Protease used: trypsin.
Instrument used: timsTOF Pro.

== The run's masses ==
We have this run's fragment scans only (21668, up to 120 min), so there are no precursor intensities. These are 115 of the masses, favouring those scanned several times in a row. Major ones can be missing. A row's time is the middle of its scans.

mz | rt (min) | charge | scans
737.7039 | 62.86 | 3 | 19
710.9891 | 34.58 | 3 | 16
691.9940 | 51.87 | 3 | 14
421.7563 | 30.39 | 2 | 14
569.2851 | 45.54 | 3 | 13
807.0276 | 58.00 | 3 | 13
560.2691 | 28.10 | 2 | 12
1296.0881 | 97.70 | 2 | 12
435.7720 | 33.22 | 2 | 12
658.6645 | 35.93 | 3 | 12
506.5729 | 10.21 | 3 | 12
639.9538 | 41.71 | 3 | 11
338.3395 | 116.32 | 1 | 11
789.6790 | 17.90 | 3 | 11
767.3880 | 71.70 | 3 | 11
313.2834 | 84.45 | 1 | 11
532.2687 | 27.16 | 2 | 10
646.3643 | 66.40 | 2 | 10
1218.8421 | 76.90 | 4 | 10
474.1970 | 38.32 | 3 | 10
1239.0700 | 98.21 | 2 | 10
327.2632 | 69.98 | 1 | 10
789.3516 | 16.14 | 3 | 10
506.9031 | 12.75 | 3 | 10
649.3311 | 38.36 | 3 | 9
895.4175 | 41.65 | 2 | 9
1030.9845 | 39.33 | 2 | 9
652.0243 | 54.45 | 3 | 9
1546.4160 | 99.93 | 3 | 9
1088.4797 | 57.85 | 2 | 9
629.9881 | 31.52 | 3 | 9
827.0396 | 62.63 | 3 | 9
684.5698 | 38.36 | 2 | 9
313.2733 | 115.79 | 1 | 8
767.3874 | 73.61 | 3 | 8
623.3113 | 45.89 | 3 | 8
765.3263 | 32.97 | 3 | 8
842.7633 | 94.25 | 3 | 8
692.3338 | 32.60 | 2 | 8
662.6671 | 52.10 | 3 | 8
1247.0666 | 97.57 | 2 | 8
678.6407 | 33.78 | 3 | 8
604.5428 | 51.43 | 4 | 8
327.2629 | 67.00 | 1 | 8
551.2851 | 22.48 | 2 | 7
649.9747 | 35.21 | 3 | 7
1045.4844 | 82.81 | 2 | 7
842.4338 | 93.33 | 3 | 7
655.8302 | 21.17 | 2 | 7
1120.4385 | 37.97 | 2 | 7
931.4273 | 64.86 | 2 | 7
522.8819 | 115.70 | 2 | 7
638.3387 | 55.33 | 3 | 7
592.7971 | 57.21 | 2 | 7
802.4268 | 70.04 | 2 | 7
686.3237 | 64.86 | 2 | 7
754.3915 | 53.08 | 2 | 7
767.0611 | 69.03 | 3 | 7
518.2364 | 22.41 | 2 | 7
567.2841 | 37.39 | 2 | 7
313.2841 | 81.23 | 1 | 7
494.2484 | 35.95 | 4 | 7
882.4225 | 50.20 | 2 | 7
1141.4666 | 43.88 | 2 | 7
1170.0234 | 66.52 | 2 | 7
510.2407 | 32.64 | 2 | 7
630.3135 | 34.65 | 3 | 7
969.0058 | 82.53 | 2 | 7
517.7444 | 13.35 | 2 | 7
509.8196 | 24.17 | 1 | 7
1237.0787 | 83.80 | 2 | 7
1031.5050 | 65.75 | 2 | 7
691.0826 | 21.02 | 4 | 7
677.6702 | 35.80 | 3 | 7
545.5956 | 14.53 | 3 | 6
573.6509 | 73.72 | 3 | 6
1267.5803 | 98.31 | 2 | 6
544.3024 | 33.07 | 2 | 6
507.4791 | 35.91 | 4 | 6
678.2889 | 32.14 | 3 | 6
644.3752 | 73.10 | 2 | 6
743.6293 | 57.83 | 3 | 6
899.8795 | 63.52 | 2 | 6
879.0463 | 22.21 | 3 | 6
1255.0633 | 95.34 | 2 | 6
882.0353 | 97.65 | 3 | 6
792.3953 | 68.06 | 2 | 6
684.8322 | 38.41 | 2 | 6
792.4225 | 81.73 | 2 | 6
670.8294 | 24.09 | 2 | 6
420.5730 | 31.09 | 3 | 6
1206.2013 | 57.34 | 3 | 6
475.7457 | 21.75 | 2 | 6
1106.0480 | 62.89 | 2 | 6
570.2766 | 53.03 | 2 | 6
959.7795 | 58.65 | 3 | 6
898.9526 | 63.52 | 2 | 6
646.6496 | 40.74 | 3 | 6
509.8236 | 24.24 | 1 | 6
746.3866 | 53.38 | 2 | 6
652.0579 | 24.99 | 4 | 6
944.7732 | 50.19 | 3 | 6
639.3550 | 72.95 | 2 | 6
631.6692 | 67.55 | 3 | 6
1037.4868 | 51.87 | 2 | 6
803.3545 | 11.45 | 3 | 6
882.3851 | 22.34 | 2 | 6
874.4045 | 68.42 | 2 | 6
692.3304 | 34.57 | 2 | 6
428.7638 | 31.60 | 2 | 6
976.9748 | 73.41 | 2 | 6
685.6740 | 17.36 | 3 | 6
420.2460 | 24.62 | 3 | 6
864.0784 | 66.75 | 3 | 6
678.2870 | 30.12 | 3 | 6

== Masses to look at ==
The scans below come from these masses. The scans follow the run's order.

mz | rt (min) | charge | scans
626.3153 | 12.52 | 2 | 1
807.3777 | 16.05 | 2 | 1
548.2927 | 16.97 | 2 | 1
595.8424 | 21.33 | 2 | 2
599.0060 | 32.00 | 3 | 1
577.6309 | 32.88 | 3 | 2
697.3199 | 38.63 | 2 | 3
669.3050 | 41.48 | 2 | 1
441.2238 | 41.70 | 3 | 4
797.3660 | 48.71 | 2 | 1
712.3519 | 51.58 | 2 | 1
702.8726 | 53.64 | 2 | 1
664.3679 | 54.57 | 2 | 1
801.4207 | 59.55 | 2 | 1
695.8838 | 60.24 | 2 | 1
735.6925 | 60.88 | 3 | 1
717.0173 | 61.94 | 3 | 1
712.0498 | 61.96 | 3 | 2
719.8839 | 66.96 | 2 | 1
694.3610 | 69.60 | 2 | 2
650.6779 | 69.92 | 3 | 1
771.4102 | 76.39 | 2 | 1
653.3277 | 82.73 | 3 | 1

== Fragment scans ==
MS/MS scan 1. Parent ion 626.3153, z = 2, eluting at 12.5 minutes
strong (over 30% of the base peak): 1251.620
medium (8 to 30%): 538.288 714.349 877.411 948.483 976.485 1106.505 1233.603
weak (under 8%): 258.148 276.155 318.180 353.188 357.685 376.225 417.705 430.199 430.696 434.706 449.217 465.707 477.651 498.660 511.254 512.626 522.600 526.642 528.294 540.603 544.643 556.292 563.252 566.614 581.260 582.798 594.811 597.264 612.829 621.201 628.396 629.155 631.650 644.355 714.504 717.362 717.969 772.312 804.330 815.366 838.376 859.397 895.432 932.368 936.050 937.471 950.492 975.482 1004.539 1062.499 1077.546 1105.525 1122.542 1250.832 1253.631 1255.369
Shortlist:
1. SARVNADYVEK (confidence 99%)
Assigned peaks: y2+ = 276.155; y4+ = 538.288; y8+ = 937.471; y10++ = 582.798; b5+ = 528.294; b7+ = 714.349; b7++ = 357.685; b8+ = 877.411; b9+ = 976.485; b10+ = 1105.525; y2-H2O+ = 258.148; b5-NH3+ = 511.254; b8-H2O+ = 859.397; b8-H2O++ = 430.199; b8-NH3++ = 430.696; a9+ = 948.483

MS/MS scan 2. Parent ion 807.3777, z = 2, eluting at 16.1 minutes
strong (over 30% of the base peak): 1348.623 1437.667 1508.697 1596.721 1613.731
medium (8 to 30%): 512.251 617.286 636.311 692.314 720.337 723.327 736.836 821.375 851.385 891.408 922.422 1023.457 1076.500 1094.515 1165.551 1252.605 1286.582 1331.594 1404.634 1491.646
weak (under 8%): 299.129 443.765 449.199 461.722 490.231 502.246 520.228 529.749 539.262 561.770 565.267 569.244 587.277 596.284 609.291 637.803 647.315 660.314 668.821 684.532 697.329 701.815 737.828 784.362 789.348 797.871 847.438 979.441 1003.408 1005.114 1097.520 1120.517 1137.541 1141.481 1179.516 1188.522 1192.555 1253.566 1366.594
Shortlist:
1. SRAYSASQATAASNAAS (confidence 99%)
Assigned peaks: y5+ = 449.199; y6+ = 520.228; y8+ = 692.314; y10+ = 891.408; b5+ = 565.267; b6+ = 636.311; b7+ = 723.327; b8+ = 851.385; b9+ = 922.422; b9++ = 461.722; b10++ = 512.251; b11+ = 1094.515; b12+ = 1165.551; b13+ = 1252.605; b15+ = 1437.667; b16+ = 1508.697; b11-H2O+ = 1076.500; b11-NH3++ = 539.262; b14-H2O+ = 1348.623; b16-NH3+ = 1491.646; p+ = 1613.731

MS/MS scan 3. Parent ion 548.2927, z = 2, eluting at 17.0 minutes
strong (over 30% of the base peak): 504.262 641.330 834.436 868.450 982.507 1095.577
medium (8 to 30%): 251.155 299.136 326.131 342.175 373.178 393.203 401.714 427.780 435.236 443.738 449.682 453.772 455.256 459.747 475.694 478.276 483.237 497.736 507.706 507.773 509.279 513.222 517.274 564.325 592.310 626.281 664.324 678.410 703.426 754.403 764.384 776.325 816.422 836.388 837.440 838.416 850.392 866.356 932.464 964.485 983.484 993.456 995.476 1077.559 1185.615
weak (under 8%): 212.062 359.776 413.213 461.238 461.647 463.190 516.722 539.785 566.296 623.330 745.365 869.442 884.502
Shortlist:
1. INNLHLEDK (confidence 99%)
Assigned peaks: y4+ = 504.262; y5+ = 641.330; y6+ = 754.403; y7+ = 868.450; y8+ = 982.507; b3+ = 342.175; b4+ = 455.256; b5+ = 592.310; b7+ = 834.436; y3-H2O+ = 373.178; y8-H2O+ = 964.485; y8-NH3++ = 483.237; b7-H2O+ = 816.422; b8-NH3+ = 932.464; p-NH3++ = 539.785; p+ = 1095.577; int. NLHL = 478.276

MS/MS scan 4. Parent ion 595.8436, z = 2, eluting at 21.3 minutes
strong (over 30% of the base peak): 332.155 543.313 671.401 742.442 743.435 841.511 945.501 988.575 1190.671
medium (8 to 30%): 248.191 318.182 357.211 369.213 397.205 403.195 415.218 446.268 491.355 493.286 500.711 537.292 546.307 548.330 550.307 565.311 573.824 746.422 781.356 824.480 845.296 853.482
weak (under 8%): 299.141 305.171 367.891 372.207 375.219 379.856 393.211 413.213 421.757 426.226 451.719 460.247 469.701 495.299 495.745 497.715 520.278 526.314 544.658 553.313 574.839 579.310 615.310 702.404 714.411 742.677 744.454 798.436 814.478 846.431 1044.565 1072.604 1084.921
Shortlist:
1. TTFVAKPAEVK (confidence 99%)
Assigned peaks: y3+ = 375.219; y4+ = 446.268; y5+ = 543.313; y6+ = 671.401; y7+ = 742.442; y8+ = 841.511; y9+ = 988.575; b5+ = 520.278; b9+ = 945.501; b10+ = 1044.565; y3-H2O+ = 357.211; y8-NH3+ = 824.480; y10-NH3+ = 1072.604; b3-H2O+ = 332.155; b8-H2O+ = 798.436; p+ = 1190.671; int. FVA = 318.182; int. PAEV = 397.205

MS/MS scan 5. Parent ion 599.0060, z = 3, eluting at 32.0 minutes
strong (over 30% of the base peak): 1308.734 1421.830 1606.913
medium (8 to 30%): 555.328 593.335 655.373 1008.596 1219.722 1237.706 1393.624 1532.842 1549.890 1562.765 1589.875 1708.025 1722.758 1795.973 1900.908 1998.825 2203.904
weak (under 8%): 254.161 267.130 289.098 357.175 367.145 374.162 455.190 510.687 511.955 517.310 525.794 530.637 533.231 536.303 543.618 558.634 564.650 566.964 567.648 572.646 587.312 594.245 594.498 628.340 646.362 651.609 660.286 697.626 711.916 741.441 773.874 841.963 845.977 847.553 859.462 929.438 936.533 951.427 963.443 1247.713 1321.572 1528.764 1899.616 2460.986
Shortlist:
1. STGQLAQTHLLSQVRR (confidence 90%)
Assigned peaks: y8+ = 1008.596; y9++ = 555.328; y10+ = 1237.706; y11+ = 1308.734; y12+ = 1421.830; y13+ = 1549.890; y14+ = 1606.913; y14+++ = 536.303; b4+ = 374.162; y5-NH3+ = 628.340; y6-NH3+ = 741.441; y10-H2O+ = 1219.722; y11-NH3++ = 646.362; y13-NH3+ = 1532.842; y14-NH3+ = 1589.875; y15-NH3++ = 845.977; p-NH3+++ = 593.335

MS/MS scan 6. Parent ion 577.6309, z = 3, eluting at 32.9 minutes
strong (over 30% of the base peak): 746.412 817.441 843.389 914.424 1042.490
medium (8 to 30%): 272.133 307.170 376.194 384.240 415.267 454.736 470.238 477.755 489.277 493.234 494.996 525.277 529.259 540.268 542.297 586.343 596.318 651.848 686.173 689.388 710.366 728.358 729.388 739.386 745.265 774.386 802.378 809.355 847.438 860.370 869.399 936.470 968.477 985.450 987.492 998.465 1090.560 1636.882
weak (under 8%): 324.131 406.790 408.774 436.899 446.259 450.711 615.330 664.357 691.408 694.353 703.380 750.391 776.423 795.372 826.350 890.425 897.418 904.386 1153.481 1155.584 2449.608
Shortlist:
1. RINSAADDAAGLSISNR (confidence 99%)
Assigned peaks: y3+ = 376.194; y4+ = 489.277; y6+ = 689.388; y7+ = 746.412; y8+ = 817.441; b3+ = 384.240; b5+ = 542.297; b6++ = 307.170; b7+ = 728.358; b8+ = 843.389; b9+ = 914.424; b10+ = 985.450; b10++ = 493.234; b11+ = 1042.490; b12+ = 1155.584; y2-NH3+ = 272.133; y7-NH3+ = 729.388; b5-NH3+ = 525.277; b6-NH3+ = 596.318; b7-H2O+ = 710.366; b8-NH3+ = 826.350; b9-NH3+ = 897.418

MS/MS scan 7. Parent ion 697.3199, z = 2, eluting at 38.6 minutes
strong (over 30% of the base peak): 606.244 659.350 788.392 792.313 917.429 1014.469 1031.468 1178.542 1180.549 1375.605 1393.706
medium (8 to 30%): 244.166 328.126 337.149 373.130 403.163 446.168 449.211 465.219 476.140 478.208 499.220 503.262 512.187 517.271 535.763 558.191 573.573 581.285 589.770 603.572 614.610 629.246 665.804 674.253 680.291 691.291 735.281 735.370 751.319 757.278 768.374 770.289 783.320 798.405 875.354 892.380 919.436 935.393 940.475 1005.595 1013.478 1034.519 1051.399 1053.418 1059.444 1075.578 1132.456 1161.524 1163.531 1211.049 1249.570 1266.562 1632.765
Shortlist:
1. (+57.02)-ASFNEEGVC(+57.02)VPK (confidence 70%)
2. something unlisted (confidence 30%)
Assigned peaks: y2+ = 244.166; y4+ = 503.262; y6+ = 659.350; y7+ = 788.392; y8+ = 917.429; y9+ = 1031.468; y10+ = 1178.542; y10++ = 589.770; b5+ = 606.244; b6+ = 735.281; b7+ = 792.313; b9+ = 1051.399; y9-H2O+ = 1013.478; y9-NH3+ = 1014.469; y10-NH3+ = 1161.524; b10-H2O+ = 1132.456; int. NEE = 373.130; int. EGVC(+57.02) = 446.168

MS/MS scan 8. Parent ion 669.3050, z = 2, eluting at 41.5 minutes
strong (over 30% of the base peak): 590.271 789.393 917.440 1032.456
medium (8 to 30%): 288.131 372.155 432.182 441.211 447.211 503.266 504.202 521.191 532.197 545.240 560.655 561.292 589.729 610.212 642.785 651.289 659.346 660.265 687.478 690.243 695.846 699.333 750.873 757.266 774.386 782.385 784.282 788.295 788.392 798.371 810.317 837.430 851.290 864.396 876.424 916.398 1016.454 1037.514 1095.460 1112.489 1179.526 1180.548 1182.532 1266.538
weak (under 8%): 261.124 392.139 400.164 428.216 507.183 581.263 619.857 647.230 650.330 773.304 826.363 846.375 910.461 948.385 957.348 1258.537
Shortlist:
1. ASFN(+0.98)EEGVC(+57.02)VPK (confidence 99%)
Assigned peaks: y4+ = 503.266; y6+ = 659.346; y7+ = 788.392; y8+ = 917.440; y9+ = 1032.456; y10+ = 1179.526; y10++ = 590.271; y11+ = 1266.538; y10-H2O++ = 581.263; b3-H2O+ = 288.131; b5-H2O+ = 532.197

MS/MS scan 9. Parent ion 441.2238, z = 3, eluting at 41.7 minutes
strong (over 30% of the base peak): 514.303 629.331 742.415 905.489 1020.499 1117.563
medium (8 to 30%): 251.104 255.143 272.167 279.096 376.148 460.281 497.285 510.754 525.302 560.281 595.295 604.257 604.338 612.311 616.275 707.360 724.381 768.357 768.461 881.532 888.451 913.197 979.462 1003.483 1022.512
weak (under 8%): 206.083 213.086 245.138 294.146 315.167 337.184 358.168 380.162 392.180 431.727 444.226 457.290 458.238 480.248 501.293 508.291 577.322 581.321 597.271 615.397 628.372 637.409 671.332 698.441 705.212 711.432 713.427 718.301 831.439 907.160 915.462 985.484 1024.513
Shortlist:
1. GFPDYLDGGKPR (confidence 99%)
Assigned peaks: y2+ = 272.167; y4+ = 457.290; y5+ = 514.303; y6+ = 629.331; y6++ = 315.167; y7+ = 742.415; y8+ = 905.489; y9+ = 1020.499; y9++ = 510.754; y10+ = 1117.563; y2-NH3+ = 255.143; y5-NH3+ = 497.285; y6-NH3+ = 612.311; y8-NH3+ = 888.451; y9-NH3+ = 1003.483; int. PD = 213.086; int. DY = 279.096; int. DGGK = 358.168; int. PDY = 376.148; int. DYL = 392.180; int. PDYLD = 604.257

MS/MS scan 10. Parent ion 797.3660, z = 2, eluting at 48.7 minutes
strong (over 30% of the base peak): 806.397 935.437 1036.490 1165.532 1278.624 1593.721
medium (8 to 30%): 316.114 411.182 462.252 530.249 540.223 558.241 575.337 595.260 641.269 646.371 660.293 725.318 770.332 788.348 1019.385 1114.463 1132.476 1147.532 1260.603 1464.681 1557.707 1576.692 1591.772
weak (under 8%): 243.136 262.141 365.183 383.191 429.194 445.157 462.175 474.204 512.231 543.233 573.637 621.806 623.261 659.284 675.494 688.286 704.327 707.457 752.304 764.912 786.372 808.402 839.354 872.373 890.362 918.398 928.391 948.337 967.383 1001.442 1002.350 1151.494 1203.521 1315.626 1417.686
Shortlist:
1. EGELETEC(+57.02)AISLDK (confidence 99%)
Assigned peaks: y2+ = 262.141; y4+ = 462.252; y5+ = 575.337; y6+ = 646.371; y7+ = 806.397; y8+ = 935.437; y9+ = 1036.490; y10+ = 1165.532; y11+ = 1278.624; y12++ = 704.327; y13+ = 1464.681; b3+ = 316.114; b4+ = 429.194; b5+ = 558.241; b6+ = 659.284; b9+ = 1019.385; b10+ = 1132.476; y10-H2O+ = 1147.532; y11-H2O+ = 1260.603; b4-H2O+ = 411.182; b5-H2O+ = 540.223; b6-H2O+ = 641.269; b10-H2O+ = 1114.463; p-H2O++ = 788.348; p+ = 1593.721

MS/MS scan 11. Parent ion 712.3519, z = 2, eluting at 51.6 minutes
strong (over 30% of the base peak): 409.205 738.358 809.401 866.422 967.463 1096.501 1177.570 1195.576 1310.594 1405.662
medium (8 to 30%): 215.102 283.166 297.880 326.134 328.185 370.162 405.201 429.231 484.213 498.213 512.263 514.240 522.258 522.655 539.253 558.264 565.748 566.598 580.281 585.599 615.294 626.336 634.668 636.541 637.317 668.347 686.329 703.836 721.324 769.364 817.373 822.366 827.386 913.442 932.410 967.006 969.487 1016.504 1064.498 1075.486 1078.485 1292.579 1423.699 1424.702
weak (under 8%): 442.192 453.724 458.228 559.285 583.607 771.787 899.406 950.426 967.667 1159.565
Shortlist:
1. LDVETGATVEFDK (confidence 99%)
Assigned peaks: y3+ = 409.205; y5+ = 637.317; y6+ = 738.358; y7+ = 809.401; y7++ = 405.201; y8+ = 866.422; y9+ = 967.463; y10+ = 1096.501; y11+ = 1195.576; y12+ = 1310.594; b3+ = 328.185; b5+ = 558.264; b6+ = 615.294; b7+ = 686.329; y6-NH3+ = 721.324; y9-NH3+ = 950.426; y10-H2O+ = 1078.485; y11-H2O+ = 1177.570; y12-H2O+ = 1292.579; b8-H2O+ = 769.364; p-NH3++ = 703.836; int. DV = 215.102

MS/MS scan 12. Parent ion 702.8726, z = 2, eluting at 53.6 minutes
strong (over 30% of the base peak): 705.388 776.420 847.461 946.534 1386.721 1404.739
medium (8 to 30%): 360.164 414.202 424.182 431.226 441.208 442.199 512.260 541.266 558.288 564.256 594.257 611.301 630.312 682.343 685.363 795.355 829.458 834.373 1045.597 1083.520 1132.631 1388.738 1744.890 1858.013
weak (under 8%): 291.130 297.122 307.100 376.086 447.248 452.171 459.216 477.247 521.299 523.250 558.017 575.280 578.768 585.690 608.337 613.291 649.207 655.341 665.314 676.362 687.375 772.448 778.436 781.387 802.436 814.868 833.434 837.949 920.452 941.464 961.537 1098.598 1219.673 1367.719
Shortlist:
1. QGSSVVAAPSFLGGK (confidence 99%)
Assigned peaks: y5+ = 521.299; y6+ = 608.337; y7+ = 705.388; y8+ = 776.420; y9+ = 847.461; y10+ = 946.534; y11+ = 1045.597; y12+ = 1132.631; y13+ = 1219.673; b5+ = 459.216; b6+ = 558.288; y7-H2O+ = 687.375; y9-H2O+ = 829.458; b5-H2O+ = 441.208; b6-NH3+ = 541.266; b8-H2O+ = 682.343; p+ = 1404.739

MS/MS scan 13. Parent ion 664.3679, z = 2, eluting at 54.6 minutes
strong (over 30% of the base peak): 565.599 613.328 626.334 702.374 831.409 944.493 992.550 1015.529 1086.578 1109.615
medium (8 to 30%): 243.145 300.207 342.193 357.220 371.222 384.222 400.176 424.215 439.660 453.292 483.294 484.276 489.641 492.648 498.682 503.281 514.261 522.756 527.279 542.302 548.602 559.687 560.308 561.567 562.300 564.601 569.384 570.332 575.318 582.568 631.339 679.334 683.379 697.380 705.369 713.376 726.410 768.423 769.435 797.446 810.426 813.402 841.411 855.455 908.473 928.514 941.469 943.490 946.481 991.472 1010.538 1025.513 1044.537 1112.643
Shortlist:
1. GALAAIEAAGGKVEA (confidence 99%)
Assigned peaks: y5+ = 503.281; y6+ = 560.308; y7+ = 631.339; y8+ = 702.374; y9+ = 831.409; y10+ = 944.493; y11+ = 1015.529; y12+ = 1086.578; b5+ = 384.222; b8+ = 697.380; b9+ = 768.423; b12+ = 1010.538; b13+ = 1109.615; y6-H2O+ = 542.302; y7-H2O+ = 613.328; y9-H2O+ = 813.402; b12-H2O+ = 992.550; int. GGK = 243.145

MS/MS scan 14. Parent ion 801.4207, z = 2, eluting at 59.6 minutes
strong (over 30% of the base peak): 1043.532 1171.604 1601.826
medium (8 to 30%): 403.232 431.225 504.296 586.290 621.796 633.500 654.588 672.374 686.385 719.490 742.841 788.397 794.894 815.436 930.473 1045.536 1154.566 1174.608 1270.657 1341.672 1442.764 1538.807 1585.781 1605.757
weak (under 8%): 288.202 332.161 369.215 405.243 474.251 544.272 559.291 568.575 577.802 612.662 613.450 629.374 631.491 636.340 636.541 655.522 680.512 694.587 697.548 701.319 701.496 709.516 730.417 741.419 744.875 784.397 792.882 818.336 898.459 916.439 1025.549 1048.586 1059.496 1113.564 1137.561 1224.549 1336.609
Shortlist:
1. LM(+15.99)AVQLDEGGGNLLR (confidence 99%)
Assigned peaks: y2+ = 288.202; y6+ = 629.374; y7+ = 686.385; y8+ = 815.436; y9+ = 930.473; y10+ = 1043.532; y11+ = 1171.604; y12+ = 1270.657; y14++ = 744.875; b3+ = 332.161; b4+ = 431.225; b5+ = 559.291; b6+ = 672.374; b8+ = 916.439; y10-H2O+ = 1025.549; y11-NH3+ = 1154.566; y11-NH3++ = 577.802; p+ = 1601.826

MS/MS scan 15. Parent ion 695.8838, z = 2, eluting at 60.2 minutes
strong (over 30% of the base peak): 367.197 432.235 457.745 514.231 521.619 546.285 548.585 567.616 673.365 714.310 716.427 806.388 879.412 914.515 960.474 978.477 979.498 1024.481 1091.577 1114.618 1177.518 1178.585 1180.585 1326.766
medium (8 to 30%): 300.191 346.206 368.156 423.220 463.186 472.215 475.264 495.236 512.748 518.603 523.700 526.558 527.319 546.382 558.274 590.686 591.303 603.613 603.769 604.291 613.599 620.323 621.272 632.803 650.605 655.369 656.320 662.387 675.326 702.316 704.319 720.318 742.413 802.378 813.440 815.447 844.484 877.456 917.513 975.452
Shortlist:
1. VLSLDM(+15.99)GSLIAGAK (confidence 90%)
Assigned peaks: y4+ = 346.206; y8+ = 716.427; y9++ = 432.235; y10+ = 978.477; y11+ = 1091.577; y11++ = 546.285; y12+ = 1178.585; b3+ = 300.191; b6+ = 675.326; y10-H2O+ = 960.474

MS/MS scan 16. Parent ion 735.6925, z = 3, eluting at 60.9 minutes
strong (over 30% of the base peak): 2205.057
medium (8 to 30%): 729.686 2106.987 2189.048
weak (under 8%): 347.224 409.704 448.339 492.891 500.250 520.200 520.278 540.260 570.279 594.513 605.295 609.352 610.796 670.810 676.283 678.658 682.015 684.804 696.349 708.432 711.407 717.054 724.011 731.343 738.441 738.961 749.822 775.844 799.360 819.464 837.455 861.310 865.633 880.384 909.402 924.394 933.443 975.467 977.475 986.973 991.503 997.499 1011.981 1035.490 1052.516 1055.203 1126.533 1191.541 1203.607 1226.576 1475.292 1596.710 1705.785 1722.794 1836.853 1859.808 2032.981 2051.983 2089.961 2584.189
Shortlist:
1. PGTINPHTNFEC(+57.02)EVYVLSK (confidence 99%)
Assigned peaks: y3+ = 347.224; y5+ = 609.352; y6+ = 708.432; y7+ = 837.455; y8+ = 997.499; y9+ = 1126.533; y14+ = 1722.794; y15+ = 1836.853; y16++ = 975.467; b8++ = 409.704; b10++ = 540.260; b12++ = 684.804; b14+ = 1596.710; b15++ = 880.384; y7-H2O+ = 819.464; y14-NH3+ = 1705.785; y17-H2O+ = 2032.981; y18-H2O+ = 2089.961; b11-NH3+ = 1191.541; b12-NH3++ = 676.283; b17-H2O++ = 977.475; p-H2O+++ = 729.686; p+ = 2205.057

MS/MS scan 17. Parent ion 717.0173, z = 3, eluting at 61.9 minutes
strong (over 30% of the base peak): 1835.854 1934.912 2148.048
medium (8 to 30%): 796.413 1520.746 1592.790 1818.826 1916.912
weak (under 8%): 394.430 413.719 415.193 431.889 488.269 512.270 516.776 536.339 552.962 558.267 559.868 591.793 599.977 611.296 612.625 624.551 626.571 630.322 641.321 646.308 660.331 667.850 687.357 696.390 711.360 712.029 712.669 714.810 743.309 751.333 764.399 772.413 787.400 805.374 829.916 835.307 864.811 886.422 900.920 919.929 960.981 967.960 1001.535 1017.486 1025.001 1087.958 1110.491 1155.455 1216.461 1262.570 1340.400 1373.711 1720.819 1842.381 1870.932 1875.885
Shortlist:
1. TLVDEAM(+15.99)DGTVVWDRNIAK (confidence 90%)
Assigned peaks: y8+ = 1001.535; y12+ = 1373.711; y12++ = 687.357; y13+ = 1520.746; y15+ = 1720.819; y16+ = 1835.854; y17+ = 1934.912; y17++ = 967.960; b5+ = 558.267; b16+ = 1818.826; y14-H2O++ = 787.400; y17-H2O+ = 1916.912; b6-H2O+ = 611.296; b16-H2O++ = 900.920

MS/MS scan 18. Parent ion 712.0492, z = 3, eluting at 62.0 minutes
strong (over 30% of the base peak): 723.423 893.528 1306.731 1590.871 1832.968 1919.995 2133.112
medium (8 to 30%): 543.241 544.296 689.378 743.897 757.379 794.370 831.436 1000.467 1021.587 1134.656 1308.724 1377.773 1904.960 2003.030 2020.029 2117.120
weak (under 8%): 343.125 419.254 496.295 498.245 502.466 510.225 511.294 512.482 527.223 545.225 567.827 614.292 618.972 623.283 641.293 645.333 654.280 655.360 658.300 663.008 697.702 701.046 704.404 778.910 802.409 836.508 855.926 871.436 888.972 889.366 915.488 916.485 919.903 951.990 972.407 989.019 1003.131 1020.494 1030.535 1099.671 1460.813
Shortlist:
1. ITSGNANVAGDIQGLNIHLAR (confidence 99%)
Assigned peaks: y4+ = 496.295; y6+ = 723.423; y7+ = 836.508; y8+ = 893.528; y9+ = 1021.587; y9++ = 511.294; y10+ = 1134.656; y12+ = 1306.731; y13+ = 1377.773; y13++ = 689.378; y15+ = 1590.871; y18+ = 1832.968; y19+ = 1919.995; b8+ = 757.379; b11+ = 1000.467; y19-NH3++ = 951.990; y20-H2O+ = 2003.030; b7-NH3+ = 641.293

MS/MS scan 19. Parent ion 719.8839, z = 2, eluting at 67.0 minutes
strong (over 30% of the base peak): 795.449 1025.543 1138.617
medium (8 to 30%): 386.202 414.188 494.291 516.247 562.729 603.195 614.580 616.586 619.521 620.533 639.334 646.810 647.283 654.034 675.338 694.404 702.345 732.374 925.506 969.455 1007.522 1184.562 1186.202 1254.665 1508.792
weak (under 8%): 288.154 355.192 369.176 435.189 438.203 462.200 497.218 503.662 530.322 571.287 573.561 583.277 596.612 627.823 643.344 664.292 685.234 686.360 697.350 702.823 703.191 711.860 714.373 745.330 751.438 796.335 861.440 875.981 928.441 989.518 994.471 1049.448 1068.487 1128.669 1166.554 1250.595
Shortlist:
1. ANDLTETSISLFK (confidence 90%)
Assigned peaks: y4+ = 494.291; y6+ = 694.404; y7+ = 795.449; y9+ = 1025.543; y10+ = 1138.617; b4+ = 414.188; b7+ = 745.330; y9-H2O+ = 1007.522; y12-H2O++ = 675.338; int. SIS = 288.154

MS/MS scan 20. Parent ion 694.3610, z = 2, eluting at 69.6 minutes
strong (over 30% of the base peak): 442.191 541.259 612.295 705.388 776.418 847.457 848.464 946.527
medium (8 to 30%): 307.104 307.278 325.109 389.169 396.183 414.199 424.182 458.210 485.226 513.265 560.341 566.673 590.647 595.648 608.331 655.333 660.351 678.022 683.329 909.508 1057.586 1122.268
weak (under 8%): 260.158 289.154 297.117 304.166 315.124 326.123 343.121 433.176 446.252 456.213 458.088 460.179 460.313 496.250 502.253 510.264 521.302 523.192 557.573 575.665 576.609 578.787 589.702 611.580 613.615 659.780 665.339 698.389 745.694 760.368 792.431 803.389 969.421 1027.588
Relative to scan 12, the neutral mass is about 17.02 Da lighter. Recurring here: scan 12's y5+, y6+, y7+, y8+, y9+ and y10+. Shifted by that mass: scan 12's b5+ to 442.191, b6+ to 541.259.
Shortlist:
1. (-17.03)-QGSSVVAAPSFLGGK (confidence 99%)
Assigned peaks: y5+ = 521.302; y6+ = 608.331; y7+ = 705.388; y8+ = 776.418; y9+ = 847.457; y10+ = 946.527; b4+ = 343.121; b5+ = 442.191; b6+ = 541.259; b7+ = 612.295; b8+ = 683.329; y11-H2O+ = 1027.588; b4-H2O+ = 325.109; b5-H2O+ = 424.182; a4+ = 315.124; a6+ = 513.265; a8+ = 655.333

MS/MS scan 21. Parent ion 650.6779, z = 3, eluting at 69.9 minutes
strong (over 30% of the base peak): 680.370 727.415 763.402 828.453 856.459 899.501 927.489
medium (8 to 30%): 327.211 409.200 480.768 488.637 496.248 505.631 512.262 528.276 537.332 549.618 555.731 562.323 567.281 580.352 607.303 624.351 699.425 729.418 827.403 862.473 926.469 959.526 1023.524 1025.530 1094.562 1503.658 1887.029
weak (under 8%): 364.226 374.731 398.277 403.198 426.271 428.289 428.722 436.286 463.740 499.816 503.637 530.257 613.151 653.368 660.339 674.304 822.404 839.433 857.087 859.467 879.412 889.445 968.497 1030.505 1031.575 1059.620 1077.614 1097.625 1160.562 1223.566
Shortlist:
1. (+57.02)-RLVPGFEAPVM(+15.99)LAYSAR (confidence 70%)
2. something unlisted (confidence 30%)
Assigned peaks: y4+ = 496.248; y5+ = 567.281; y6+ = 680.370; y7+ = 827.403; y8+ = 926.469; y8++ = 463.740; y9+ = 1023.524; y9++ = 512.262; y10+ = 1094.562; b2+ = 327.211; b3+ = 426.271; b5+ = 580.352; b6+ = 727.415; b7+ = 856.459; b8+ = 927.489; b10++ = 562.323; y7-CH4SO+ = 763.402; y8-CH4SO+ = 862.473; y9-CH4SO+ = 959.526; b7-NH3+ = 839.433; a3+ = 398.277; a6+ = 699.425; a8+ = 899.501

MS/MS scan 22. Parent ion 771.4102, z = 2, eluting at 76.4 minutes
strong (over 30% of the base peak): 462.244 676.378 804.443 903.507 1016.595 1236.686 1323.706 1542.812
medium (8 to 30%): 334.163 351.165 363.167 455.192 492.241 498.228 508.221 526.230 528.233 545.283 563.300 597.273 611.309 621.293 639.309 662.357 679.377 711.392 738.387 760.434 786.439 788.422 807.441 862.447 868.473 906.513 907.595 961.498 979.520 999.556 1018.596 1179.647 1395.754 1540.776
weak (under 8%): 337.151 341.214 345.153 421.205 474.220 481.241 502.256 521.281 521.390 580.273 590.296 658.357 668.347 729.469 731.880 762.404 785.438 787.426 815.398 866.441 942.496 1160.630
Shortlist:
1. FASGYLVQLTSDIK (confidence 99%)
Assigned peaks: y5+ = 563.300; y6+ = 676.378; y7+ = 804.443; y8+ = 903.507; y9+ = 1016.595; y10+ = 1179.647; y11+ = 1236.686; y12+ = 1323.706; y12++ = 662.357; b4+ = 363.167; b5+ = 526.230; b6+ = 639.309; b7+ = 738.387; b8+ = 866.441; b9+ = 979.520; y5-H2O+ = 545.283; y7-H2O+ = 786.439; y7-NH3+ = 787.426; y9-NH3+ = 999.556; b4-H2O+ = 345.153; b5-H2O+ = 508.221; b6-H2O+ = 621.293; b9-H2O+ = 961.498; p-H2O++ = 762.404; int. LVQ = 341.214; int. SGYL = 421.205

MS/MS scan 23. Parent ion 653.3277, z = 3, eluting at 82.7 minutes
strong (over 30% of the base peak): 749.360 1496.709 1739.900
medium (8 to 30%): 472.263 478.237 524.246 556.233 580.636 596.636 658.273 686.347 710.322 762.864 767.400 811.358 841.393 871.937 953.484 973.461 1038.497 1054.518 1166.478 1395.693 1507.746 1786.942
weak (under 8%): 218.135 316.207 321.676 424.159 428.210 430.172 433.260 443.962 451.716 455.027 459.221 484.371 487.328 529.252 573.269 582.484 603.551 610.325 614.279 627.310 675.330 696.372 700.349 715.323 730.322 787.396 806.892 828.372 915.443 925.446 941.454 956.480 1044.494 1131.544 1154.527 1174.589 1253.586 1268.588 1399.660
Shortlist:
1. AFPFVDNITWASHIDPK (confidence 90%)
Assigned peaks: y6+ = 696.372; y7+ = 767.400; y8+ = 953.484; y9+ = 1054.518; y15+ = 1739.900

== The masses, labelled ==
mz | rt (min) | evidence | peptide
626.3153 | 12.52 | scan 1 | SARVNADYVEK
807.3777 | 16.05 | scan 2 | SRAYSASQATAASNAAS
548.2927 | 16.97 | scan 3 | INNLHLEDK
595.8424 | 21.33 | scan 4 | TTFVAKPAEVK
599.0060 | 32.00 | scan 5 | STGQLAQTHLLSQVRR
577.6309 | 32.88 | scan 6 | RINSAADDAAGLSISNR
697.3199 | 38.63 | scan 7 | (+57.02)-ASFNEEGVC(+57.02)VPK (uncertain)
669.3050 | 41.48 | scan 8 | ASFN(+0.98)EEGVC(+57.02)VPK
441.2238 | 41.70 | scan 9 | GFPDYLDGGKPR
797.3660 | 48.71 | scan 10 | EGELETEC(+57.02)AISLDK
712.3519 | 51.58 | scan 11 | LDVETGATVEFDK
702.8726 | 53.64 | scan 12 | QGSSVVAAPSFLGGK
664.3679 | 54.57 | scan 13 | GALAAIEAAGGKVEA
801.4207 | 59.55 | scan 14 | LM(+15.99)AVQLDEGGGNLLR
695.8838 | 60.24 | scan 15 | VLSLDM(+15.99)GSLIAGAK
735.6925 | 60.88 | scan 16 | PGTINPHTNFEC(+57.02)EVYVLSK
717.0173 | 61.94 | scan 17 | TLVDEAM(+15.99)DGTVVWDRNIAK
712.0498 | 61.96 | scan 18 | ITSGNANVAGDIQGLNIHLAR
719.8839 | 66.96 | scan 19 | ANDLTETSISLFK
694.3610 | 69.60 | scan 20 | (-17.03)-QGSSVVAAPSFLGGK
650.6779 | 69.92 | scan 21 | (+57.02)-RLVPGFEAPVM(+15.99)LAYSAR (uncertain)
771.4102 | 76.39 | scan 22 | FASGYLVQLTSDIK
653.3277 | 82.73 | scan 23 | AFPFVDNITWASHIDPK